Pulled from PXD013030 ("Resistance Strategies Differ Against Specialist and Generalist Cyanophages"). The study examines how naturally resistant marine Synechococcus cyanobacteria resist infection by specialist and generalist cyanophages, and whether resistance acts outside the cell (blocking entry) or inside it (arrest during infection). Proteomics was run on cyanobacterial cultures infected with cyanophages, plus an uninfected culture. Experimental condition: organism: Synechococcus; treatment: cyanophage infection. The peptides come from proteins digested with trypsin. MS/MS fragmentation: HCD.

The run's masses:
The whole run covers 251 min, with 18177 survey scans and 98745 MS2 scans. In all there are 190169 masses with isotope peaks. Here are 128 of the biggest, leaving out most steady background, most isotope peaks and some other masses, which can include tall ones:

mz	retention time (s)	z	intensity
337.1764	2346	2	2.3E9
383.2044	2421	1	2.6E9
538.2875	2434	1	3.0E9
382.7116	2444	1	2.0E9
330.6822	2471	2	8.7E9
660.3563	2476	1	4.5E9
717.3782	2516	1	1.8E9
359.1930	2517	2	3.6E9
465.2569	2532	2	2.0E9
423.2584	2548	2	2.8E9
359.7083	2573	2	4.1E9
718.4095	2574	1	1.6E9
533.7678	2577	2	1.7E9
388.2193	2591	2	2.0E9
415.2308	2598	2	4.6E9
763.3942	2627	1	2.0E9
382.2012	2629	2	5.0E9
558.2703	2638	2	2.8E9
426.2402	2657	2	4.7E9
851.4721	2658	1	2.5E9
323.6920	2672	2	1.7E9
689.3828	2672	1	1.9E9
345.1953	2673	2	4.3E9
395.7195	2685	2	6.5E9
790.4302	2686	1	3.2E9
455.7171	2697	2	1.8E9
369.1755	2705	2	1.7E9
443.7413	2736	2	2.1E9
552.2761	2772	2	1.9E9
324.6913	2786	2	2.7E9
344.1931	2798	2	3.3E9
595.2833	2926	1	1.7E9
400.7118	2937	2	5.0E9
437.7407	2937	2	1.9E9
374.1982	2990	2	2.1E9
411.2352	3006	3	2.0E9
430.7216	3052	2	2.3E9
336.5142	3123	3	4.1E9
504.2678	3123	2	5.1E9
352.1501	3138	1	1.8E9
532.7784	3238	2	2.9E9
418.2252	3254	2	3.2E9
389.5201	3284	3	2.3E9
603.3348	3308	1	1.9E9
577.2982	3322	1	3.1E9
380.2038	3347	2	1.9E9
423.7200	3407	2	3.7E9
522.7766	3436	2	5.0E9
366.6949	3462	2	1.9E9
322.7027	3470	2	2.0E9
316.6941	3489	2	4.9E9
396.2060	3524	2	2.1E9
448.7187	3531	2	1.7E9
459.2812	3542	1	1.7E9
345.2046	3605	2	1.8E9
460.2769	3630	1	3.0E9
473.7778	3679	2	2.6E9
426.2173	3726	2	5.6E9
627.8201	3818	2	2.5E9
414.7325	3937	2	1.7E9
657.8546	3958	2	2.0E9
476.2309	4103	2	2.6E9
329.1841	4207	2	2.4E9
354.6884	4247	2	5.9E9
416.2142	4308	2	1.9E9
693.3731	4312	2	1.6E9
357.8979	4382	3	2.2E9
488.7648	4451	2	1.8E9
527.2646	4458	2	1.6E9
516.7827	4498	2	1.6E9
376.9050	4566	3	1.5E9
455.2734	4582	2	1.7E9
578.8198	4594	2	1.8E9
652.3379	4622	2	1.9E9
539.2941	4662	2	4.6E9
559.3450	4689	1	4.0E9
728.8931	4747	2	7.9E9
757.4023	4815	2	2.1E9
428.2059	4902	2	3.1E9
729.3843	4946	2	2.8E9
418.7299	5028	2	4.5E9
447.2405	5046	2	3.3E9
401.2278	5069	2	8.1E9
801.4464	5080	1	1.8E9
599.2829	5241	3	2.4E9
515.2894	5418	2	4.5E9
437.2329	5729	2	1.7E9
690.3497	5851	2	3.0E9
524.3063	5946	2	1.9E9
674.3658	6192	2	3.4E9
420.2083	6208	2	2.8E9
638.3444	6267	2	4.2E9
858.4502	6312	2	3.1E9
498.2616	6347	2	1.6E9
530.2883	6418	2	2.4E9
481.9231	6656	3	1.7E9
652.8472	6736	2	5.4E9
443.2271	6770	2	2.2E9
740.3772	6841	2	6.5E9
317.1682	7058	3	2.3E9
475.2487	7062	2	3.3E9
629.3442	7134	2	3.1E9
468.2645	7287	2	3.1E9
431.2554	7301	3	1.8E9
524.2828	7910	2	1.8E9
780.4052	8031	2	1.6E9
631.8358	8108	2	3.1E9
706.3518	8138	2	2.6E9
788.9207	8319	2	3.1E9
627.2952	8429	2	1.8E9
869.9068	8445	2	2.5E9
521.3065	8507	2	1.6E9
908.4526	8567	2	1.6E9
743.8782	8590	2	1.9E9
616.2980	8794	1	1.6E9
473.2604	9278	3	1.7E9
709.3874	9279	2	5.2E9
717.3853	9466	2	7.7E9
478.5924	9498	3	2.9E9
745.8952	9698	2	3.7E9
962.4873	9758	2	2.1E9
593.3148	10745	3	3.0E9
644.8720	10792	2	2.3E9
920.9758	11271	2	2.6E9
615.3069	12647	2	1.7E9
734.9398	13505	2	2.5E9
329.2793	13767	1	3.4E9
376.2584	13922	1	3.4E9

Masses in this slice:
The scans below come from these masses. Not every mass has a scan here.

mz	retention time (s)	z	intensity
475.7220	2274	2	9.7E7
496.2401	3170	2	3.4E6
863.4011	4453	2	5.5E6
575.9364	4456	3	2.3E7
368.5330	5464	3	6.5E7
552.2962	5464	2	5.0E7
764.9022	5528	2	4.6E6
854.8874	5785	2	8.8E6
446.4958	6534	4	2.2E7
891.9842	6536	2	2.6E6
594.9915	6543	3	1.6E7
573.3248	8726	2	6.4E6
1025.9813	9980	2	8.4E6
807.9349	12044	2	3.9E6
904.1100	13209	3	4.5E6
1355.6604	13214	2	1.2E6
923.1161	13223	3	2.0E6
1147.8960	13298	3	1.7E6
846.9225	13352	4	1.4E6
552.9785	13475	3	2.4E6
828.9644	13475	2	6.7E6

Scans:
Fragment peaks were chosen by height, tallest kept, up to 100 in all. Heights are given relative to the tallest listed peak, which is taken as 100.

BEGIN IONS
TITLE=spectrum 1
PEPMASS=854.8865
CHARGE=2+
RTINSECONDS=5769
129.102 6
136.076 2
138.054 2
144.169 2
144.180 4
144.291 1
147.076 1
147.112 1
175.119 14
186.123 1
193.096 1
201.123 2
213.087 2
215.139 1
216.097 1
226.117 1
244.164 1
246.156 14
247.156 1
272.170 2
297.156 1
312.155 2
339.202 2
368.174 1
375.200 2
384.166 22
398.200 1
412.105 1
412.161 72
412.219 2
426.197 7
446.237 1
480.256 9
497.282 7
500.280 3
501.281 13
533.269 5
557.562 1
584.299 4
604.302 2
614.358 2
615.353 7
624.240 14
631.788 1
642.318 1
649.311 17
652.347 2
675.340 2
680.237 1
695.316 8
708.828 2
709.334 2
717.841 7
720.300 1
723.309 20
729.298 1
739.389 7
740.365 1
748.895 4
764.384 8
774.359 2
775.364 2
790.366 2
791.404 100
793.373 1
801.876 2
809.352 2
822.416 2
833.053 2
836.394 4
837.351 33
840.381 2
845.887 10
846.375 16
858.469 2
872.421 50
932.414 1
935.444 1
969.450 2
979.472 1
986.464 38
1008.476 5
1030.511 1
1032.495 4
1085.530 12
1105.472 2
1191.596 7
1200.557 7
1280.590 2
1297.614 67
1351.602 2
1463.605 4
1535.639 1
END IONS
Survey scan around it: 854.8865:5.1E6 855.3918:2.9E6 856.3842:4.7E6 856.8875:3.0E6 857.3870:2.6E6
Fragment annotation: 175.119 = y1, 246.156 = y2, 375.200 = y3, 446.237 = y4, 533.269 = y5, 604.302 = y6, 775.364 = y8, 872.421 = y9, 986.464 = y10, 1085.530 = y11, 1200.557 = y12, 1297.614 = y13, 649.311 = y13^2, 717.841 = y14^2, 412.161 = b3, 624.240 = b5, 723.309 = b6, 837.351 = b7, 1105.472 = b10, 1463.605 = b14, 969.450 = y10-NH3, 1280.590 = y13-NH3, 708.828 = y14-H2O^2, 709.334 = y14-NH3^2, 790.366 = y15-H2O^2, 384.166 = a3, 695.316 = a6, 809.352 = a7, 845.887 = precursor-H2O^2, 846.375 = precursor-NH3^2, 213.087 = PD internal, 312.155 = PDV internal, 426.197 = PDVN internal, 136.076 = Imm-Y
Leading candidate: [-17.0265]-QYHPDVNPGNASAEAR
How sure: firm

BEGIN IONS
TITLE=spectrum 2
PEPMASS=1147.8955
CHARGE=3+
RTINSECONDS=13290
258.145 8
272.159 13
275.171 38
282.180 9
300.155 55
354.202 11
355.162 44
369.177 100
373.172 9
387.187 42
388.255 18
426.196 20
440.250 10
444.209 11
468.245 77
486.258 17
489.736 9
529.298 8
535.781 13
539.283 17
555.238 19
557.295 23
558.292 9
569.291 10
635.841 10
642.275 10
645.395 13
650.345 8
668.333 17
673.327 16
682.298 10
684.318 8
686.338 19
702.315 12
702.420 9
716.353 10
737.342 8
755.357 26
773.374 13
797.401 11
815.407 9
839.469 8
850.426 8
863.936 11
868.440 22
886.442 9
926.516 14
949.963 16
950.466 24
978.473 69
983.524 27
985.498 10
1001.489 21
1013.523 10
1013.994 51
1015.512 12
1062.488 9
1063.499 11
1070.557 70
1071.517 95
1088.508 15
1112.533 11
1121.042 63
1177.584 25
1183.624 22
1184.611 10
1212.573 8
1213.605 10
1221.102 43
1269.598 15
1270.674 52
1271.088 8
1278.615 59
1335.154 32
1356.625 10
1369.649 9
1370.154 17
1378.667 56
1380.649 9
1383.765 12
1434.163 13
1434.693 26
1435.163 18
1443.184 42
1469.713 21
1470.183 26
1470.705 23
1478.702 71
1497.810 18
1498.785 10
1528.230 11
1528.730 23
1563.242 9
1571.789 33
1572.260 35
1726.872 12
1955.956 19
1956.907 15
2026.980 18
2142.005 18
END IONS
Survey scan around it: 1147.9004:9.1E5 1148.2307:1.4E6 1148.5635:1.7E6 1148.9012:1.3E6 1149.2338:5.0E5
Fragment annotation: no assignments
Leading candidate: unidentified

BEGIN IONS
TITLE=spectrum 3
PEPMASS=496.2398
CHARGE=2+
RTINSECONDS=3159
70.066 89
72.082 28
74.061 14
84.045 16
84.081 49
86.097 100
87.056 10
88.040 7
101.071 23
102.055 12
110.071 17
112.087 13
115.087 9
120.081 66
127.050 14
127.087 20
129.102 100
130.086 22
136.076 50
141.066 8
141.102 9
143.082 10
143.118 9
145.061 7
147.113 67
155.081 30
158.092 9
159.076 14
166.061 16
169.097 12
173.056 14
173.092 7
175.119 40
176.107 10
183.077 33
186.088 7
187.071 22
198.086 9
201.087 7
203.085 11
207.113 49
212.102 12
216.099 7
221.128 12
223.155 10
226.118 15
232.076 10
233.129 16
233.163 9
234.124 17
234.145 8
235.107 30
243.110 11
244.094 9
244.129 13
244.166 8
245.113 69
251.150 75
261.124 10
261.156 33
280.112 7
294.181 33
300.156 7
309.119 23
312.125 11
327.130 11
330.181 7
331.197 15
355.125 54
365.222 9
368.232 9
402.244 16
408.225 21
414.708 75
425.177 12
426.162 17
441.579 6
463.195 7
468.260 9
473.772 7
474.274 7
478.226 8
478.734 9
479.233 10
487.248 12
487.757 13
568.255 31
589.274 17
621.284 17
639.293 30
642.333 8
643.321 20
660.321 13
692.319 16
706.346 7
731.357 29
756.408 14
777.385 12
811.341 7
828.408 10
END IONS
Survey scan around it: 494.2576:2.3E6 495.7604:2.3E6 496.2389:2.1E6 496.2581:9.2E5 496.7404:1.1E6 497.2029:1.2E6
Fragment annotation: 147.113 = y1, 234.145 = y2, 331.197 = y3, 660.321 = y6, 731.357 = y7, 828.408 = y8, 414.708 = y8^2, 261.124 = b2, 129.102 = y1-H2O, 130.086 = y1-NH3, 243.110 = b2-H2O, 233.129 = a2, 70.066 = Imm-P, 84.045 = Imm-E-H2O, 84.081 = Imm-K-NH3, 102.055 = Imm-E, 136.076 = Imm-Y
Leading candidate: YPAEEAPSK
How sure: firm

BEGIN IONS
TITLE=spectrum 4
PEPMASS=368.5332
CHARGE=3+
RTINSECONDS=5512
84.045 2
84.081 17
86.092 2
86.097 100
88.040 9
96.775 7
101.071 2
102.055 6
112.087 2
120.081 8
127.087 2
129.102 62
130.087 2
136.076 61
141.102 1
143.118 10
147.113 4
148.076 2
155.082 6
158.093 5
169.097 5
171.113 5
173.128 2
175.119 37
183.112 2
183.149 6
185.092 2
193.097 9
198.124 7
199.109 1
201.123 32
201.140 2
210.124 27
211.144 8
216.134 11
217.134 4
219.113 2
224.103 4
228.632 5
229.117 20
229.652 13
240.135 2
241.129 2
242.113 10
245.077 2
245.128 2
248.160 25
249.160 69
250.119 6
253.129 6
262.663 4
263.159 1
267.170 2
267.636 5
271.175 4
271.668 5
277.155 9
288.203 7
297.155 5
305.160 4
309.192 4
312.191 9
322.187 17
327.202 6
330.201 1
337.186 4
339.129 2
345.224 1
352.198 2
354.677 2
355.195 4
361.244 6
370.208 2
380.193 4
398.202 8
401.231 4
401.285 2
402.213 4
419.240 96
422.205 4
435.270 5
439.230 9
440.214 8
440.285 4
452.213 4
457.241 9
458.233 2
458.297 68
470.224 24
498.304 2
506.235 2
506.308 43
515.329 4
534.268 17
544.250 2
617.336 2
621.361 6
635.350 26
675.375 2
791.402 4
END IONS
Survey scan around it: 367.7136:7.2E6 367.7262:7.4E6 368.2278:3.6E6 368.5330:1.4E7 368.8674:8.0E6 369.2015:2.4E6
Fragment annotation: 175.119 = y1, 322.187 = y2, 419.240 = y3, 210.124 = y3^2, 534.268 = y4, 267.636 = y4^2, 791.402 = y7, 216.134 = b2, 370.208 = b4, 457.241 = b5, 158.093 = y1-NH3, 305.160 = y2-NH3, 401.231 = y3-H2O, 402.213 = y3-NH3, 198.124 = b2-H2O, 199.109 = b2-NH3, 352.198 = b4-H2O, 439.230 = b5-H2O, 440.214 = b5-NH3, 277.155 = b6-NH3^2, 224.103 = PGS-H2O internal, 242.113 = PGS internal, 355.195 = PGSI internal, 470.224 = PGSID internal, 84.081 = Imm-K-NH3, 86.097 = Imm-L/I, 88.040 = Imm-D, 112.087 = Imm-R-NH3, 120.081 = Imm-F
Leading candidate: SKPGSIDPFR
How sure: firm

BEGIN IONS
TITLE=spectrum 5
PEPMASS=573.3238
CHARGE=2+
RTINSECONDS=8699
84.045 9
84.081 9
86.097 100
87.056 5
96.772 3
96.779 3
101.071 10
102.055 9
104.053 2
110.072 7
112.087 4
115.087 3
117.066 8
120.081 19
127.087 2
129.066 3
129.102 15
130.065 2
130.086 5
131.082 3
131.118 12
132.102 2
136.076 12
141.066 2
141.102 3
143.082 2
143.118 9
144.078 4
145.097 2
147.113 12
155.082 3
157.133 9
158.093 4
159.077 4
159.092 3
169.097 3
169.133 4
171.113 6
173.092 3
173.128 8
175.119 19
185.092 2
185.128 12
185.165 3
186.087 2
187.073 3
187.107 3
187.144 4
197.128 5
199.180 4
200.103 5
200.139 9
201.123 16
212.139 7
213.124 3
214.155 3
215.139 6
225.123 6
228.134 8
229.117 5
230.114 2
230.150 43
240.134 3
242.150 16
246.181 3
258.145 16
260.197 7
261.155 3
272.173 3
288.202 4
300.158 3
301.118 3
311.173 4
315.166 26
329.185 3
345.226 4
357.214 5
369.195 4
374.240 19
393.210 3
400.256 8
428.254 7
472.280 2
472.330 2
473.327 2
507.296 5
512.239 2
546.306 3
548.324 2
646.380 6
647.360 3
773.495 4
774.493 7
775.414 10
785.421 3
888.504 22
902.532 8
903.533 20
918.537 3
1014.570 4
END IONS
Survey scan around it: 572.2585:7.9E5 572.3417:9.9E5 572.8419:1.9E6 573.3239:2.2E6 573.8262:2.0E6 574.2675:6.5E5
Fragment annotation: no assignments
Leading candidate: none found

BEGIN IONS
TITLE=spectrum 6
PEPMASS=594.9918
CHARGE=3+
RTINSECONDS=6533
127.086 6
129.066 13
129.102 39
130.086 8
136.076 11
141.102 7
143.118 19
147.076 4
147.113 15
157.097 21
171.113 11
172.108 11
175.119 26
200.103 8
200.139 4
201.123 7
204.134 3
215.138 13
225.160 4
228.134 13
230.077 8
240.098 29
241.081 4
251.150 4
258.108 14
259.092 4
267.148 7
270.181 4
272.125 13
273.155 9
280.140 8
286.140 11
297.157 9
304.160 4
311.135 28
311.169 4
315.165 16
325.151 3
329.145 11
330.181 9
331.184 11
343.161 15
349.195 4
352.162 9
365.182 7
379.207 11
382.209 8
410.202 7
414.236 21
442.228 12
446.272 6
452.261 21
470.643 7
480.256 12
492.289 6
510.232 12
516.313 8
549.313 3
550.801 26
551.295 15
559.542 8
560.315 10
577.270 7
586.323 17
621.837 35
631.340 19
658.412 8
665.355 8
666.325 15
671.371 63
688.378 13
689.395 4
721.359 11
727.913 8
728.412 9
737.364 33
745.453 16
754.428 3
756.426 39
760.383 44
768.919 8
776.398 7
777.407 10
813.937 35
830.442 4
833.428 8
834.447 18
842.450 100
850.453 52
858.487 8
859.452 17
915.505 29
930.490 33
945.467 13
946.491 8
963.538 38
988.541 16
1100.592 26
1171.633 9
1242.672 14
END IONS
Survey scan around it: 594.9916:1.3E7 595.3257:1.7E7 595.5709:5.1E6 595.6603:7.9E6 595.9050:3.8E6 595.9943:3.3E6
Fragment annotation: 510.232 = y4, 666.325 = y5, 737.364 = y6, 850.453 = y7, 963.538 = y8, 1100.592 = y9, 550.801 = y9^2, 1171.633 = y10, 586.323 = y10^2, 1242.672 = y11, 621.837 = y11^2, 671.371 = y12^2, 727.913 = y13^2, 756.426 = y14^2, 813.937 = y15^2, 842.450 = y16^2, 157.097 = b2, 272.125 = b3, 329.145 = b4, 442.228 = b5, 754.428 = b15^2, 258.108 = y2-H2O, 259.092 = y2-NH3, 833.428 = y7-NH3, 311.135 = b4-H2O, 665.355 = b8-H2O, 915.505 = b10-H2O, 129.102 = a2, 414.236 = a5, 143.118 = GL-CO internal, 171.113 = GL internal, 230.077 = GDG internal, 251.150 = HI internal, 270.181 = GLV internal, 280.140 = AAH internal, 286.140 = DGL internal, 343.161 = GDGL internal, 379.207 = VAAH internal, 728.412 = y13^2+i
Leading candidate: VGDGLVAAHIIARPHQE
How sure: firm

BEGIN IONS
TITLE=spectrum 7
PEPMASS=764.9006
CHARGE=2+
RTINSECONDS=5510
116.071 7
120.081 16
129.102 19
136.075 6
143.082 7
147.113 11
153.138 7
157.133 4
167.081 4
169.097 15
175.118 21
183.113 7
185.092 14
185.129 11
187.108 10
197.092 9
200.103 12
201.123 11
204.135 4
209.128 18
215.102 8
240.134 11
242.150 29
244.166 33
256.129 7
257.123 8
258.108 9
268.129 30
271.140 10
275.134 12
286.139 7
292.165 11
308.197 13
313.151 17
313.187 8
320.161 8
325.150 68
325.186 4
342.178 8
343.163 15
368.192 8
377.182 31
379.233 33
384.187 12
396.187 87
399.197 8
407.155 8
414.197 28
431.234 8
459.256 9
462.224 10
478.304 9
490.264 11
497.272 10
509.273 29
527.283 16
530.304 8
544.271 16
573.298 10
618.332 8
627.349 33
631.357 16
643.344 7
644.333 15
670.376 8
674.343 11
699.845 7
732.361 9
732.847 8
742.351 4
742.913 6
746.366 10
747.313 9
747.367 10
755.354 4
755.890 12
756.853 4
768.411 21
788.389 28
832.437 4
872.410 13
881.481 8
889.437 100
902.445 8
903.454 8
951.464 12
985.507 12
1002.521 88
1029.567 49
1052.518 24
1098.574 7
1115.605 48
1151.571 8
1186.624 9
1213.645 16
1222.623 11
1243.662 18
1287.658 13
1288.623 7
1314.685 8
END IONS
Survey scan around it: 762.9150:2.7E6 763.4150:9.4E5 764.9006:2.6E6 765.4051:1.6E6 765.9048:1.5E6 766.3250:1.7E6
Fragment annotation: 175.118 = y1, 431.234 = y3, 530.304 = y4, 631.357 = y5, 768.411 = y6, 881.481 = y7, 1287.658 = y10, 644.333 = y10^2, 242.150 = b2, 1098.574 = b9, 699.845 = y11-NH3^2, 755.890 = precursor-H2O^2, 136.075 = Imm-Y
Leading candidate: LQYDQLHTVQQR
How sure: good

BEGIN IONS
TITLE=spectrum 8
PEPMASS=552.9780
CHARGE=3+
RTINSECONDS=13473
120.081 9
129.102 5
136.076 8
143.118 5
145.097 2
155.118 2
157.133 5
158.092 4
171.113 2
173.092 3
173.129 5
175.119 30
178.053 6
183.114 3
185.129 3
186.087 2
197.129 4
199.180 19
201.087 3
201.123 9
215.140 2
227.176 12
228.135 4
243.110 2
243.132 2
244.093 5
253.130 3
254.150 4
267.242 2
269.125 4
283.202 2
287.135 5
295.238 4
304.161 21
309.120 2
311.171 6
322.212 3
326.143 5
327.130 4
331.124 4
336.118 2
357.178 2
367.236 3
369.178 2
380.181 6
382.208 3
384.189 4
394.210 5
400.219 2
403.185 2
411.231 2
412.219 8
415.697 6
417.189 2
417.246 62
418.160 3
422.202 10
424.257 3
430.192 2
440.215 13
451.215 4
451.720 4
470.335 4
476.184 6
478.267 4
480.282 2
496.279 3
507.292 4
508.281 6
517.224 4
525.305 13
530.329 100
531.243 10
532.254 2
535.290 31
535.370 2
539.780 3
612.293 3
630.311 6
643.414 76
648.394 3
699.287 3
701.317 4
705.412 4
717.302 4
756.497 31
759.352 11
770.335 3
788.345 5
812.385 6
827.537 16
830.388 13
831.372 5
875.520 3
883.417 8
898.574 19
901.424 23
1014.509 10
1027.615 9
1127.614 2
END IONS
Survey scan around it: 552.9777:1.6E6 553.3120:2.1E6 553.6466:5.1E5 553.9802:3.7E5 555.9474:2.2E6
Fragment annotation: 175.119 = y1, 304.161 = y2, 417.246 = y3, 530.329 = y4, 643.414 = y5, 322.212 = y5^2, 756.497 = y6, 827.537 = y7, 898.574 = y8, 1027.615 = y9, 201.123 = b2, 403.185 = b4, 531.243 = b5, 630.311 = b6, 759.352 = b7, 830.388 = b8, 901.424 = b9, 1014.509 = b10, 158.092 = y1-NH3, 287.135 = y2-NH3, 400.219 = y3-NH3, 183.114 = b2-H2O, 612.293 = b6-H2O, 812.385 = b8-H2O, 883.417 = b9-H2O, 173.129 = a2, 157.133 = AL-CO internal, 173.092 = EA-CO internal, 185.129 = AL internal, 199.180 = LL-CO internal, 201.087 = EA internal, 215.140 = LE-CO internal, 227.176 = LL internal, 228.135 = QV internal, 243.132 = LE internal, 244.093 = DQ internal, 331.124 = SDQ internal, 357.178 = QVE internal, 418.160 = SSDQ internal, 430.192 = SDQV internal
Leading candidate: LSSDQVEAALLLLER
How sure: firm

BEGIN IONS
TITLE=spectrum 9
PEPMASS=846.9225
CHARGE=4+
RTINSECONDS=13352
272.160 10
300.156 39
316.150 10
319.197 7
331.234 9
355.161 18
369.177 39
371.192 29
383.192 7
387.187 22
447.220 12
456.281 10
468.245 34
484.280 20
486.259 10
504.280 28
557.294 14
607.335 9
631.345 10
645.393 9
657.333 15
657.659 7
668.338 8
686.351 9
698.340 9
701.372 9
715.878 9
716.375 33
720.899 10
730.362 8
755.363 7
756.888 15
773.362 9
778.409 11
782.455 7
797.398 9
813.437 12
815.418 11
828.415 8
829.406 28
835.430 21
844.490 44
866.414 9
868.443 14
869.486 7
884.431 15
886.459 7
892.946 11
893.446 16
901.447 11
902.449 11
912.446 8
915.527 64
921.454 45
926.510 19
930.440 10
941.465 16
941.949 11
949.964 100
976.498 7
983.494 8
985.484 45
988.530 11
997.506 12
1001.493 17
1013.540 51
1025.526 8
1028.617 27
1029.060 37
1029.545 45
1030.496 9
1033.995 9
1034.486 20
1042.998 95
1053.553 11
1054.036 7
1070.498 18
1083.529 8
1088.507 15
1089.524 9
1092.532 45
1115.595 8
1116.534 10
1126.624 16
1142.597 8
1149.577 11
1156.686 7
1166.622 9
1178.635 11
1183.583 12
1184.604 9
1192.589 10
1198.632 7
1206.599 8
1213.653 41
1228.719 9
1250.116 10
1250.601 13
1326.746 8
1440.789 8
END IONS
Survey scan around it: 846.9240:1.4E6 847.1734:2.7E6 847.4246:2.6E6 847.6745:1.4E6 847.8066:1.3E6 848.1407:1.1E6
Fragment annotation: 331.234 = y3, 645.393 = y6, 782.455 = y7, 869.486 = y8, 926.510 = y9, 1013.540 = y10, 1126.624 = y11, 1213.653 = y12, 607.335 = y12^2, 1326.746 = y13, 1440.789 = y14, 720.899 = y14^2, 778.409 = y15^2, 835.430 = y16^2, 892.946 = y17^2, 921.454 = y18^2, 949.964 = y19^2, 985.484 = y20^2, 657.333 = y20^3, 1042.998 = y21^2, 1092.532 = y22^2, 1192.589 = y24^2, 1250.116 = y25^2, 300.156 = b3, 387.187 = b4, 486.259 = b5, 557.294 = b6, 773.362 = b8, 886.459 = b9, 1001.493 = b10, 1088.507 = b11, 884.431 = y17-NH3^2, 912.446 = y18-H2O^2, 941.465 = y19-NH3^2, 1033.995 = y21-H2O^2, 1034.486 = y21-NH3^2, 1083.529 = y22-H2O^2, 369.177 = b4-H2O, 468.245 = b5-H2O, 755.363 = b8-H2O, 868.443 = b9-H2O, 1070.498 = b11-H2O, 1183.583 = b12-H2O, 272.160 = a3, 316.150 = SLD internal, 893.446 = y17^2+i
Leading candidate: DAISVAESLDSLVDAGGDNDNLSISGSHSNLIAK
How sure: good

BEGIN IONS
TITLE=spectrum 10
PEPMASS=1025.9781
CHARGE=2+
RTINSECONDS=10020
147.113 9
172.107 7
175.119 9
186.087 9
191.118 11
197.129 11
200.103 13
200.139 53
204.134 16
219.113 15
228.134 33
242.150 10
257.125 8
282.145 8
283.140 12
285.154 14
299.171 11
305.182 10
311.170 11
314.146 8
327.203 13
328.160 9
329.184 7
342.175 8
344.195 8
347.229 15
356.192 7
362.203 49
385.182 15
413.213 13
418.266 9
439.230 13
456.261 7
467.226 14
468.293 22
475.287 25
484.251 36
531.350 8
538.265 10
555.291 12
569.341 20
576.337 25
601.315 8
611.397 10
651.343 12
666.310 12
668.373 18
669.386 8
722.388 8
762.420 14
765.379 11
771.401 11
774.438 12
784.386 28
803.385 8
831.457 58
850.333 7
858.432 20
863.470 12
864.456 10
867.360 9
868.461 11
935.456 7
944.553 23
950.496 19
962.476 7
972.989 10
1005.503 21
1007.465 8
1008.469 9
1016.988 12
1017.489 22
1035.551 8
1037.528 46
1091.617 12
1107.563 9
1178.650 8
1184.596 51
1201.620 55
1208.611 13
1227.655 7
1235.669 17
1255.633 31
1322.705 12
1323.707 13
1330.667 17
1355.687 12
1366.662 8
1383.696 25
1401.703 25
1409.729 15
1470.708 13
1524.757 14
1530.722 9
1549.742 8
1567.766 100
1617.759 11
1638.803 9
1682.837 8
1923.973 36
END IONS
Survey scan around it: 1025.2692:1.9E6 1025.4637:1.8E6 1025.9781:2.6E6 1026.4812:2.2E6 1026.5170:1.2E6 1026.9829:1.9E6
Fragment annotation: 147.113 = y1, 204.134 = y2, 305.182 = y3, 362.203 = y4, 475.287 = y5, 576.337 = y6, 762.420 = y7, 863.470 = y8, 950.496 = y9, 1037.528 = y10, 1184.596 = y11, 1255.633 = y12, 1383.696 = y13, 1530.722 = y14, 1617.759 = y15, 219.113 = b2, 867.360 = b8, 344.195 = y4-H2O, 1366.662 = y13-NH3, 850.333 = b8-NH3, 191.118 = a2, 329.184 = LGTG internal
Leading candidate: AFTNSM[+15.9949]QAFSSTWTLGTGK
How sure: firm
Apparently also in the isolation window: VGQQAPDFTATAVVDQEFK, charge 2, m/z 1026.01; its peaks: 285.154 = b3, 413.213 = b4, 484.251 = b5, 666.310 = y5, 765.379 = y6, 1107.563 = y10, 1208.611 = y11, 1355.687 = y12, 1470.708 = y13, 1567.766 = y14, 1638.803 = y15

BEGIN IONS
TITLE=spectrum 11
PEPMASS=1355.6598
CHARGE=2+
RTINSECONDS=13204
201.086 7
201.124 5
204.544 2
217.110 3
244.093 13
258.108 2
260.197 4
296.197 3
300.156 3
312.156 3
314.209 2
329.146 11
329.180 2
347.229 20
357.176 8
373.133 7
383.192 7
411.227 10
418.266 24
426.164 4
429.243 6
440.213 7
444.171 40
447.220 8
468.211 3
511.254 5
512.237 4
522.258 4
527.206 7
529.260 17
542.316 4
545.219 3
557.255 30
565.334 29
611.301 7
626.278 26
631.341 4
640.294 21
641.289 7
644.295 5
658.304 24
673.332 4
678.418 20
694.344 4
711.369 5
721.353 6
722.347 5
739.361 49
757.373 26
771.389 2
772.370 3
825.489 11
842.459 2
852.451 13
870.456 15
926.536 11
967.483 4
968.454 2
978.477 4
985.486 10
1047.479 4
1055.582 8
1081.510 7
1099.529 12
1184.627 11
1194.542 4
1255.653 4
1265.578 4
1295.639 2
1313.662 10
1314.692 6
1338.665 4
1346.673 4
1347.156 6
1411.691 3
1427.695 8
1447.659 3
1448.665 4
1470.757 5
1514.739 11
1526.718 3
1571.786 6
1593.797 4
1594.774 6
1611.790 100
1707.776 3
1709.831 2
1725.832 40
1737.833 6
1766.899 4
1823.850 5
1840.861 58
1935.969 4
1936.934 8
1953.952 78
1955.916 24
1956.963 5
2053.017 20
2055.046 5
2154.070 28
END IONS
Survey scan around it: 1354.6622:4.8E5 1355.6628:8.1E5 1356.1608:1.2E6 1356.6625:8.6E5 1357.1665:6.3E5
Fragment annotation: 260.197 = y2, 347.229 = y3, 418.266 = y4, 565.334 = y5, 678.418 = y6, 825.489 = y7, 926.536 = y8, 1055.582 = y9, 1184.627 = y10, 1313.662 = y11, 1427.695 = y12, 1514.739 = y13, 1611.790 = y14, 1725.832 = y15, 1840.861 = y16, 1953.952 = y17, 2053.017 = y18, 2154.070 = y19, 201.086 = b2, 329.146 = b3, 444.171 = b4, 557.255 = b5, 658.304 = b6, 757.373 = b7, 870.456 = b8, 985.486 = b9, 1099.529 = b10, 1594.774 = y14-NH3, 1823.850 = y16-NH3, 1936.934 = y17-NH3, 426.164 = b4-H2O, 640.294 = b6-H2O, 739.361 = b7-H2O, 852.451 = b8-H2O, 967.483 = b9-H2O, 968.454 = b9-NH3, 1081.510 = b10-H2O, 529.260 = a5, 842.459 = a8, 1347.156 = precursor-NH3^2, 201.124 = TV internal, 244.093 = QD internal, 258.108 = EQ internal, 296.197 = ITV-H2O internal, 314.209 = ITV internal, 357.176 = QDI internal, 373.133 = EQD internal, 440.213 = LDNP internal
Leading candidate: AEQDITVLDNPSNEEETFLFASIK
How sure: firm

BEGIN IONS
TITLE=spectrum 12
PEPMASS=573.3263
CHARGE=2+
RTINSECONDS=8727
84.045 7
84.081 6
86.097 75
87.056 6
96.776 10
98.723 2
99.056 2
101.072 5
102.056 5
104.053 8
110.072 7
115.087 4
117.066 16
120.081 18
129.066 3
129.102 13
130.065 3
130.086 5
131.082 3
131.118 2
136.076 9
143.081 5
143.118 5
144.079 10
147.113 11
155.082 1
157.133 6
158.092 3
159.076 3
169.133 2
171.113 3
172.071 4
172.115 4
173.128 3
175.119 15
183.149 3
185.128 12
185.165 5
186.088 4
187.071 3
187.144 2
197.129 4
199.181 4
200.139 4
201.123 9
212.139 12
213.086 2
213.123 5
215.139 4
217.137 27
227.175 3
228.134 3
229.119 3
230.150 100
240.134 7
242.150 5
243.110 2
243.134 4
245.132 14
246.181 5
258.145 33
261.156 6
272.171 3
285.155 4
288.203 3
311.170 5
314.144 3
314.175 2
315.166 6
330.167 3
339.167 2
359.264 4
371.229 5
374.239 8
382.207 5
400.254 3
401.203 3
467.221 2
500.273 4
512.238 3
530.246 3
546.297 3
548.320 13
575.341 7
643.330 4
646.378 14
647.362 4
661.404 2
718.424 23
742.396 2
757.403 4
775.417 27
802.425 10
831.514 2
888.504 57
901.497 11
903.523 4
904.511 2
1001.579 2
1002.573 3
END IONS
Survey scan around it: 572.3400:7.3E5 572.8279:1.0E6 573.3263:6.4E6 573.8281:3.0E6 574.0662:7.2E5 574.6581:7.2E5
Fragment annotation: 175.119 = y1, 575.341 = y4, 646.378 = y5, 775.417 = y6, 888.504 = y7, 258.145 = b2, 371.229 = b3, 500.273 = b4, 158.092 = y1-NH3, 757.403 = y6-H2O, 240.134 = b2-H2O, 102.056 = a1, 230.150 = a2, 215.139 = LE-CO internal, 217.137 = ML-CO internal, 243.134 = LE internal, 245.132 = ML internal, 84.045 = Imm-E-H2O, 84.081 = Imm-K-NH3, 86.097 = Imm-L/I, 104.053 = Imm-M
Leading candidate: Q[+0.9840]KLEAMLRR
How sure: good

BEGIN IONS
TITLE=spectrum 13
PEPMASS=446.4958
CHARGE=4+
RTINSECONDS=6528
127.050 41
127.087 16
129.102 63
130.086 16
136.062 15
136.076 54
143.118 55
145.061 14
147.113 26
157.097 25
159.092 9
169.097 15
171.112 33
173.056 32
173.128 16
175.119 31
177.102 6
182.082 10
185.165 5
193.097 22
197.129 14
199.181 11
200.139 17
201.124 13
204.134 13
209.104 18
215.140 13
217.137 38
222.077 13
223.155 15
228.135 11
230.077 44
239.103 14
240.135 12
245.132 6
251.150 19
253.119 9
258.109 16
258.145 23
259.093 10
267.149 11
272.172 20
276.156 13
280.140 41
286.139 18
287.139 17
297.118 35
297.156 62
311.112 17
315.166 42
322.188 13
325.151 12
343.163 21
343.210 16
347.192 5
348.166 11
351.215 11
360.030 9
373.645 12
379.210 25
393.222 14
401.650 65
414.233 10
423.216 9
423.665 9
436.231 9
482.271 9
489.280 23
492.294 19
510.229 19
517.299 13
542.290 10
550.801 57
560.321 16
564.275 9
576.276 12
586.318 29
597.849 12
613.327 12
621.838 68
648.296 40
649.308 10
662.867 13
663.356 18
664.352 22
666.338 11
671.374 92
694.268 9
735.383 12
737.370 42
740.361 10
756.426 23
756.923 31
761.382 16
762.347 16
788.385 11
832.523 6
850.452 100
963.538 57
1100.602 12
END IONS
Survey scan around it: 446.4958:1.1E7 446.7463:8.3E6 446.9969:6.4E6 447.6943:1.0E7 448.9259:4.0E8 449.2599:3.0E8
Same neutral mass as scan 6, in a different charge state and at about the same time. Shared peaks include scan 6's y7, y8, y9, y9^2, y10^2, y11^2, y12^2 and y14^2.
Fragment annotation: 510.229 = y4, 666.338 = y5, 737.370 = y6, 850.452 = y7, 963.538 = y8, 482.271 = y8^2, 1100.602 = y9, 550.801 = y9^2, 586.318 = y10^2, 621.838 = y11^2, 671.374 = y12^2, 756.426 = y14^2, 157.097 = b2, 258.109 = y2-H2O, 259.093 = y2-NH3, 649.308 = y5-NH3, 542.290 = y9-NH3^2, 613.327 = y11-NH3^2, 129.102 = a2, 230.077 = GDG internal, 280.140 = AAH internal, 286.139 = DGL internal, 322.188 = AHI internal, 343.163 = GDGL internal, 379.210 = VAAH internal, 393.222 = AAHI internal, 756.923 = y14^2+i
Leading candidate: VGDGLVAAHIIARPHQE
How sure: firm

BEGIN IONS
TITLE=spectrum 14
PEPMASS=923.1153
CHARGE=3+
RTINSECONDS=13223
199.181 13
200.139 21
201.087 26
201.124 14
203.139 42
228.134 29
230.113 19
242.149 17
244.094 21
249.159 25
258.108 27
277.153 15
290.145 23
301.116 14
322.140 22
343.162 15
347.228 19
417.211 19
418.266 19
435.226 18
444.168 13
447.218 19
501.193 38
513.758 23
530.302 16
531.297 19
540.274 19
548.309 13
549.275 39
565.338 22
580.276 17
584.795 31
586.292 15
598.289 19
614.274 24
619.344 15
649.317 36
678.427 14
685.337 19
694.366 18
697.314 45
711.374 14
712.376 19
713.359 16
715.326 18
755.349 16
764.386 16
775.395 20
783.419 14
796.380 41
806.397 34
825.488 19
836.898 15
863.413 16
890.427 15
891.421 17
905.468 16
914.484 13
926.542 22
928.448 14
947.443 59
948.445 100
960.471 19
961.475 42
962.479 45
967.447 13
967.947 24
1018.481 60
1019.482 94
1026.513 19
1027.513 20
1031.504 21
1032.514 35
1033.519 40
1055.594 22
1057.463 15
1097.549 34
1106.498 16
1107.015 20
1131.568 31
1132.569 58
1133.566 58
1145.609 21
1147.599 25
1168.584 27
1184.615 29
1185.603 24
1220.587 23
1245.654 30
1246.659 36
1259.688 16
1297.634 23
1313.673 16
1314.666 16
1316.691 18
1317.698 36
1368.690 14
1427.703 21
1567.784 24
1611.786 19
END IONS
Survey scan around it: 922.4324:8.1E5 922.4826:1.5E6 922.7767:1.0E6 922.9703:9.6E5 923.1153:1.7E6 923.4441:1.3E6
Against scan 11, this peptide measures about 57.02 Da heavier. Recurring here: that scan's y5, y6, y7, y8, y10, y11, y12 and y14. Shifted by that mass: that scan's b2 to 258.108, b4 to 501.193, b5 to 614.274, b6 to 715.326.
Fragment annotation: 347.228 = y3, 418.266 = y4, 565.338 = y5, 678.427 = y6, 825.488 = y7, 926.542 = y8, 1184.615 = y10, 1313.673 = y11, 1427.703 = y12, 1611.786 = y14, 806.397 = y14^2, 863.413 = y15^2, 258.108 = b2, 501.193 = b4, 614.274 = b5, 715.326 = b6, 201.124 = y4-NH3^2, 548.309 = y5-NH3, 1018.481 = y18-NH3^2, 697.314 = b6-H2O, 796.380 = b7-H2O, 230.113 = a2, 343.162 = LDN internal, 1314.666 = y11+i
Leading candidate: [+57.0215]-AEQDITVLDNPSNEEETFLFASIK
How sure: tentative
Next best: AE[+57.0215]QDITVLDNPSNEEETFLFASIK, speculative; AEQD[+57.0215]ITVLDNPSNEEETFLFASIK, speculative

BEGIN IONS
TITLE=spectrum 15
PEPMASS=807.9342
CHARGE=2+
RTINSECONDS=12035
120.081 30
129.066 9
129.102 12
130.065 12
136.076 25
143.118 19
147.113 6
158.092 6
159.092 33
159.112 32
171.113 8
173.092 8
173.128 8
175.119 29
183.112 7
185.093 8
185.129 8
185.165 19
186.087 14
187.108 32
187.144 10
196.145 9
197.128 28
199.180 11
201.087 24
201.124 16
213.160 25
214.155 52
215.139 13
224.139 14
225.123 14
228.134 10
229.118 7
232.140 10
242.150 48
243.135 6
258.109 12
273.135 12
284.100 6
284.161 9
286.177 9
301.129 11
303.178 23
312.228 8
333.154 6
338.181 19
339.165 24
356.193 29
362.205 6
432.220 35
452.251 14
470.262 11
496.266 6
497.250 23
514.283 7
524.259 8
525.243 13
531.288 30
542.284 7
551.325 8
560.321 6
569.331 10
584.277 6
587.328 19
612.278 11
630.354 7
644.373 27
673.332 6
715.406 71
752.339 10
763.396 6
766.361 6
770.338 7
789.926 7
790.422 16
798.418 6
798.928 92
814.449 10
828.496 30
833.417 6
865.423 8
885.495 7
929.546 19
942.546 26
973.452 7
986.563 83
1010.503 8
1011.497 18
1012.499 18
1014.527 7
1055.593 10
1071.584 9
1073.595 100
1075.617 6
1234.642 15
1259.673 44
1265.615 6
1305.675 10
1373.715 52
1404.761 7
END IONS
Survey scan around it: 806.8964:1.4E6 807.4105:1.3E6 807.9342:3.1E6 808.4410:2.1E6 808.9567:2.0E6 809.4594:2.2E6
Fragment annotation: 175.119 = y1, 232.140 = y2, 303.178 = y3, 432.220 = y4, 531.288 = y5, 644.373 = y6, 715.406 = y7, 828.496 = y8, 929.546 = y9, 986.563 = y10, 1073.595 = y11, 1259.673 = y12, 1373.715 = y13, 242.150 = b2, 356.193 = b3, 158.092 = y1-NH3, 1055.593 = y11-H2O, 224.139 = b2-H2O, 225.123 = b2-NH3, 338.181 = b3-H2O, 339.165 = b3-NH3, 524.259 = b4-H2O, 525.243 = b4-NH3, 612.278 = b5-NH3, 214.155 = a2, 798.928 = precursor-H2O^2, 129.066 = AG internal, 173.092 = EA-CO internal, 185.129 = IA internal, 185.165 = LV-CO internal, 187.144 = TI-CO internal, 197.128 = TI-H2O internal, 201.087 = EA internal, 201.124 = VE-CO internal, 213.160 = LV internal, 215.139 = TI internal, 228.134 = LN internal, 229.118 = VE internal, 258.109 = EAG internal, 273.135 = NW-CO internal, 286.177 = TIA internal, 301.129 = NW internal, 159.092 = Imm-W
Leading candidate: QLNWSGTIALVEAGR
How sure: firm

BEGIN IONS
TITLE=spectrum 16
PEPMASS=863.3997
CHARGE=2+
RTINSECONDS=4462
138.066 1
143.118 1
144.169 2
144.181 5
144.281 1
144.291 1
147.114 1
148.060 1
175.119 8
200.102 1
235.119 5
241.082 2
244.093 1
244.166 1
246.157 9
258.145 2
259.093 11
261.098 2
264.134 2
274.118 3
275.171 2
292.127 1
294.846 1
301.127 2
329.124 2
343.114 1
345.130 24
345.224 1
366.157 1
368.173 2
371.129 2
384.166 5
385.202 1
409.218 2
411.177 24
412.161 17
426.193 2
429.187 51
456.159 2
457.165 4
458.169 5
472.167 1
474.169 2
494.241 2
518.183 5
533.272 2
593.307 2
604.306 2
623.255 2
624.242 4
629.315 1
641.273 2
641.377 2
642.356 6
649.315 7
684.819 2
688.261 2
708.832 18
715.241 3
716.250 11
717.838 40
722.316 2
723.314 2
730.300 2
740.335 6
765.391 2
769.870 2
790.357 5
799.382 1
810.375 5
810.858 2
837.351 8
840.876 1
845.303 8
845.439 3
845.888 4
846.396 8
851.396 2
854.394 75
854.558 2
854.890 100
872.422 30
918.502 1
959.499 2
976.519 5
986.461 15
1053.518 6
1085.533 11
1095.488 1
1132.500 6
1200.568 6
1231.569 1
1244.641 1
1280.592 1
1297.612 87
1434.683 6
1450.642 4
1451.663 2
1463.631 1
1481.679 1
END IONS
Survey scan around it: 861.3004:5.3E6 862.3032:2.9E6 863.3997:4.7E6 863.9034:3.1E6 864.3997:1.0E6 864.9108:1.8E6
Against scan 1, the neutral mass is about 17.03 Da heavier. Recurring here: scan 1's y6, y9, y10, y11, y12, y13, y13^2 and y14^2. Moved by the same mass: scan 1's b3 to 429.187, b5 to 641.273, b6 to 740.335, b7 to 854.394.
Fragment annotation: 175.119 = y1, 246.157 = y2, 533.272 = y5, 604.306 = y6, 872.422 = y9, 986.461 = y10, 1085.533 = y11, 1200.568 = y12, 1297.612 = y13, 649.315 = y13^2, 1434.683 = y14, 717.838 = y14^2, 799.382 = y15^2, 292.127 = b2, 429.187 = b3, 641.273 = b5, 740.335 = b6, 854.394 = b7, 1280.592 = y13-NH3, 708.832 = y14-H2O^2, 790.357 = y15-H2O^2, 274.118 = b2-H2O, 411.177 = b3-H2O, 412.161 = b3-NH3, 623.255 = b5-H2O, 624.242 = b5-NH3, 722.316 = b6-H2O, 723.314 = b6-NH3, 837.351 = b7-NH3, 1463.631 = b14-NH3, 264.134 = a2, 854.890 = precursor-NH3^2, 235.119 = HP internal, 301.127 = YH internal
Leading candidate: QYHPDVNPGNASAEAR
How sure: firm

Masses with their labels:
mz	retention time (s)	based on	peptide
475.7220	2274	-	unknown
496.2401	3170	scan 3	YPAEEAPSK
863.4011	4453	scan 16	QYHPDVNPGNASAEAR
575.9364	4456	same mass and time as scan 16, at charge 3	QYHPDVNPGNASAEAR
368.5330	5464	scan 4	SKPGSIDPFR
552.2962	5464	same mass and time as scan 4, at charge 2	SKPGSIDPFR
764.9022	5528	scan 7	LQYDQLHTVQQR
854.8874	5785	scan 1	[-17.0265]-QYHPDVNPGNASAEAR
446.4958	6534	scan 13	VGDGLVAAHIIARPHQE
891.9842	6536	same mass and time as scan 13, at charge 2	VGDGLVAAHIIARPHQE
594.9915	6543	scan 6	VGDGLVAAHIIARPHQE
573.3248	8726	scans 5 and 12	Q[+0.9840]KLEAMLRR
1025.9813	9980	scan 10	AFTNSM[+15.9949]QAFSSTWTLGTGK
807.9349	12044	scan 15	QLNWSGTIALVEAGR
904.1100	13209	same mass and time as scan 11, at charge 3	AEQDITVLDNPSNEEETFLFASIK
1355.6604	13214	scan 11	AEQDITVLDNPSNEEETFLFASIK
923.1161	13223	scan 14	[+57.0215]-AEQDITVLDNPSNEEETFLFASIK (uncertain)
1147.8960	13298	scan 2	unknown
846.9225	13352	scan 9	DAISVAESLDSLVDAGGDNDNLSISGSHSNLIAK
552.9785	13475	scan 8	LSSDQVEAALLLLER
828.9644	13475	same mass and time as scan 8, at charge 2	LSSDQVEAALLLLER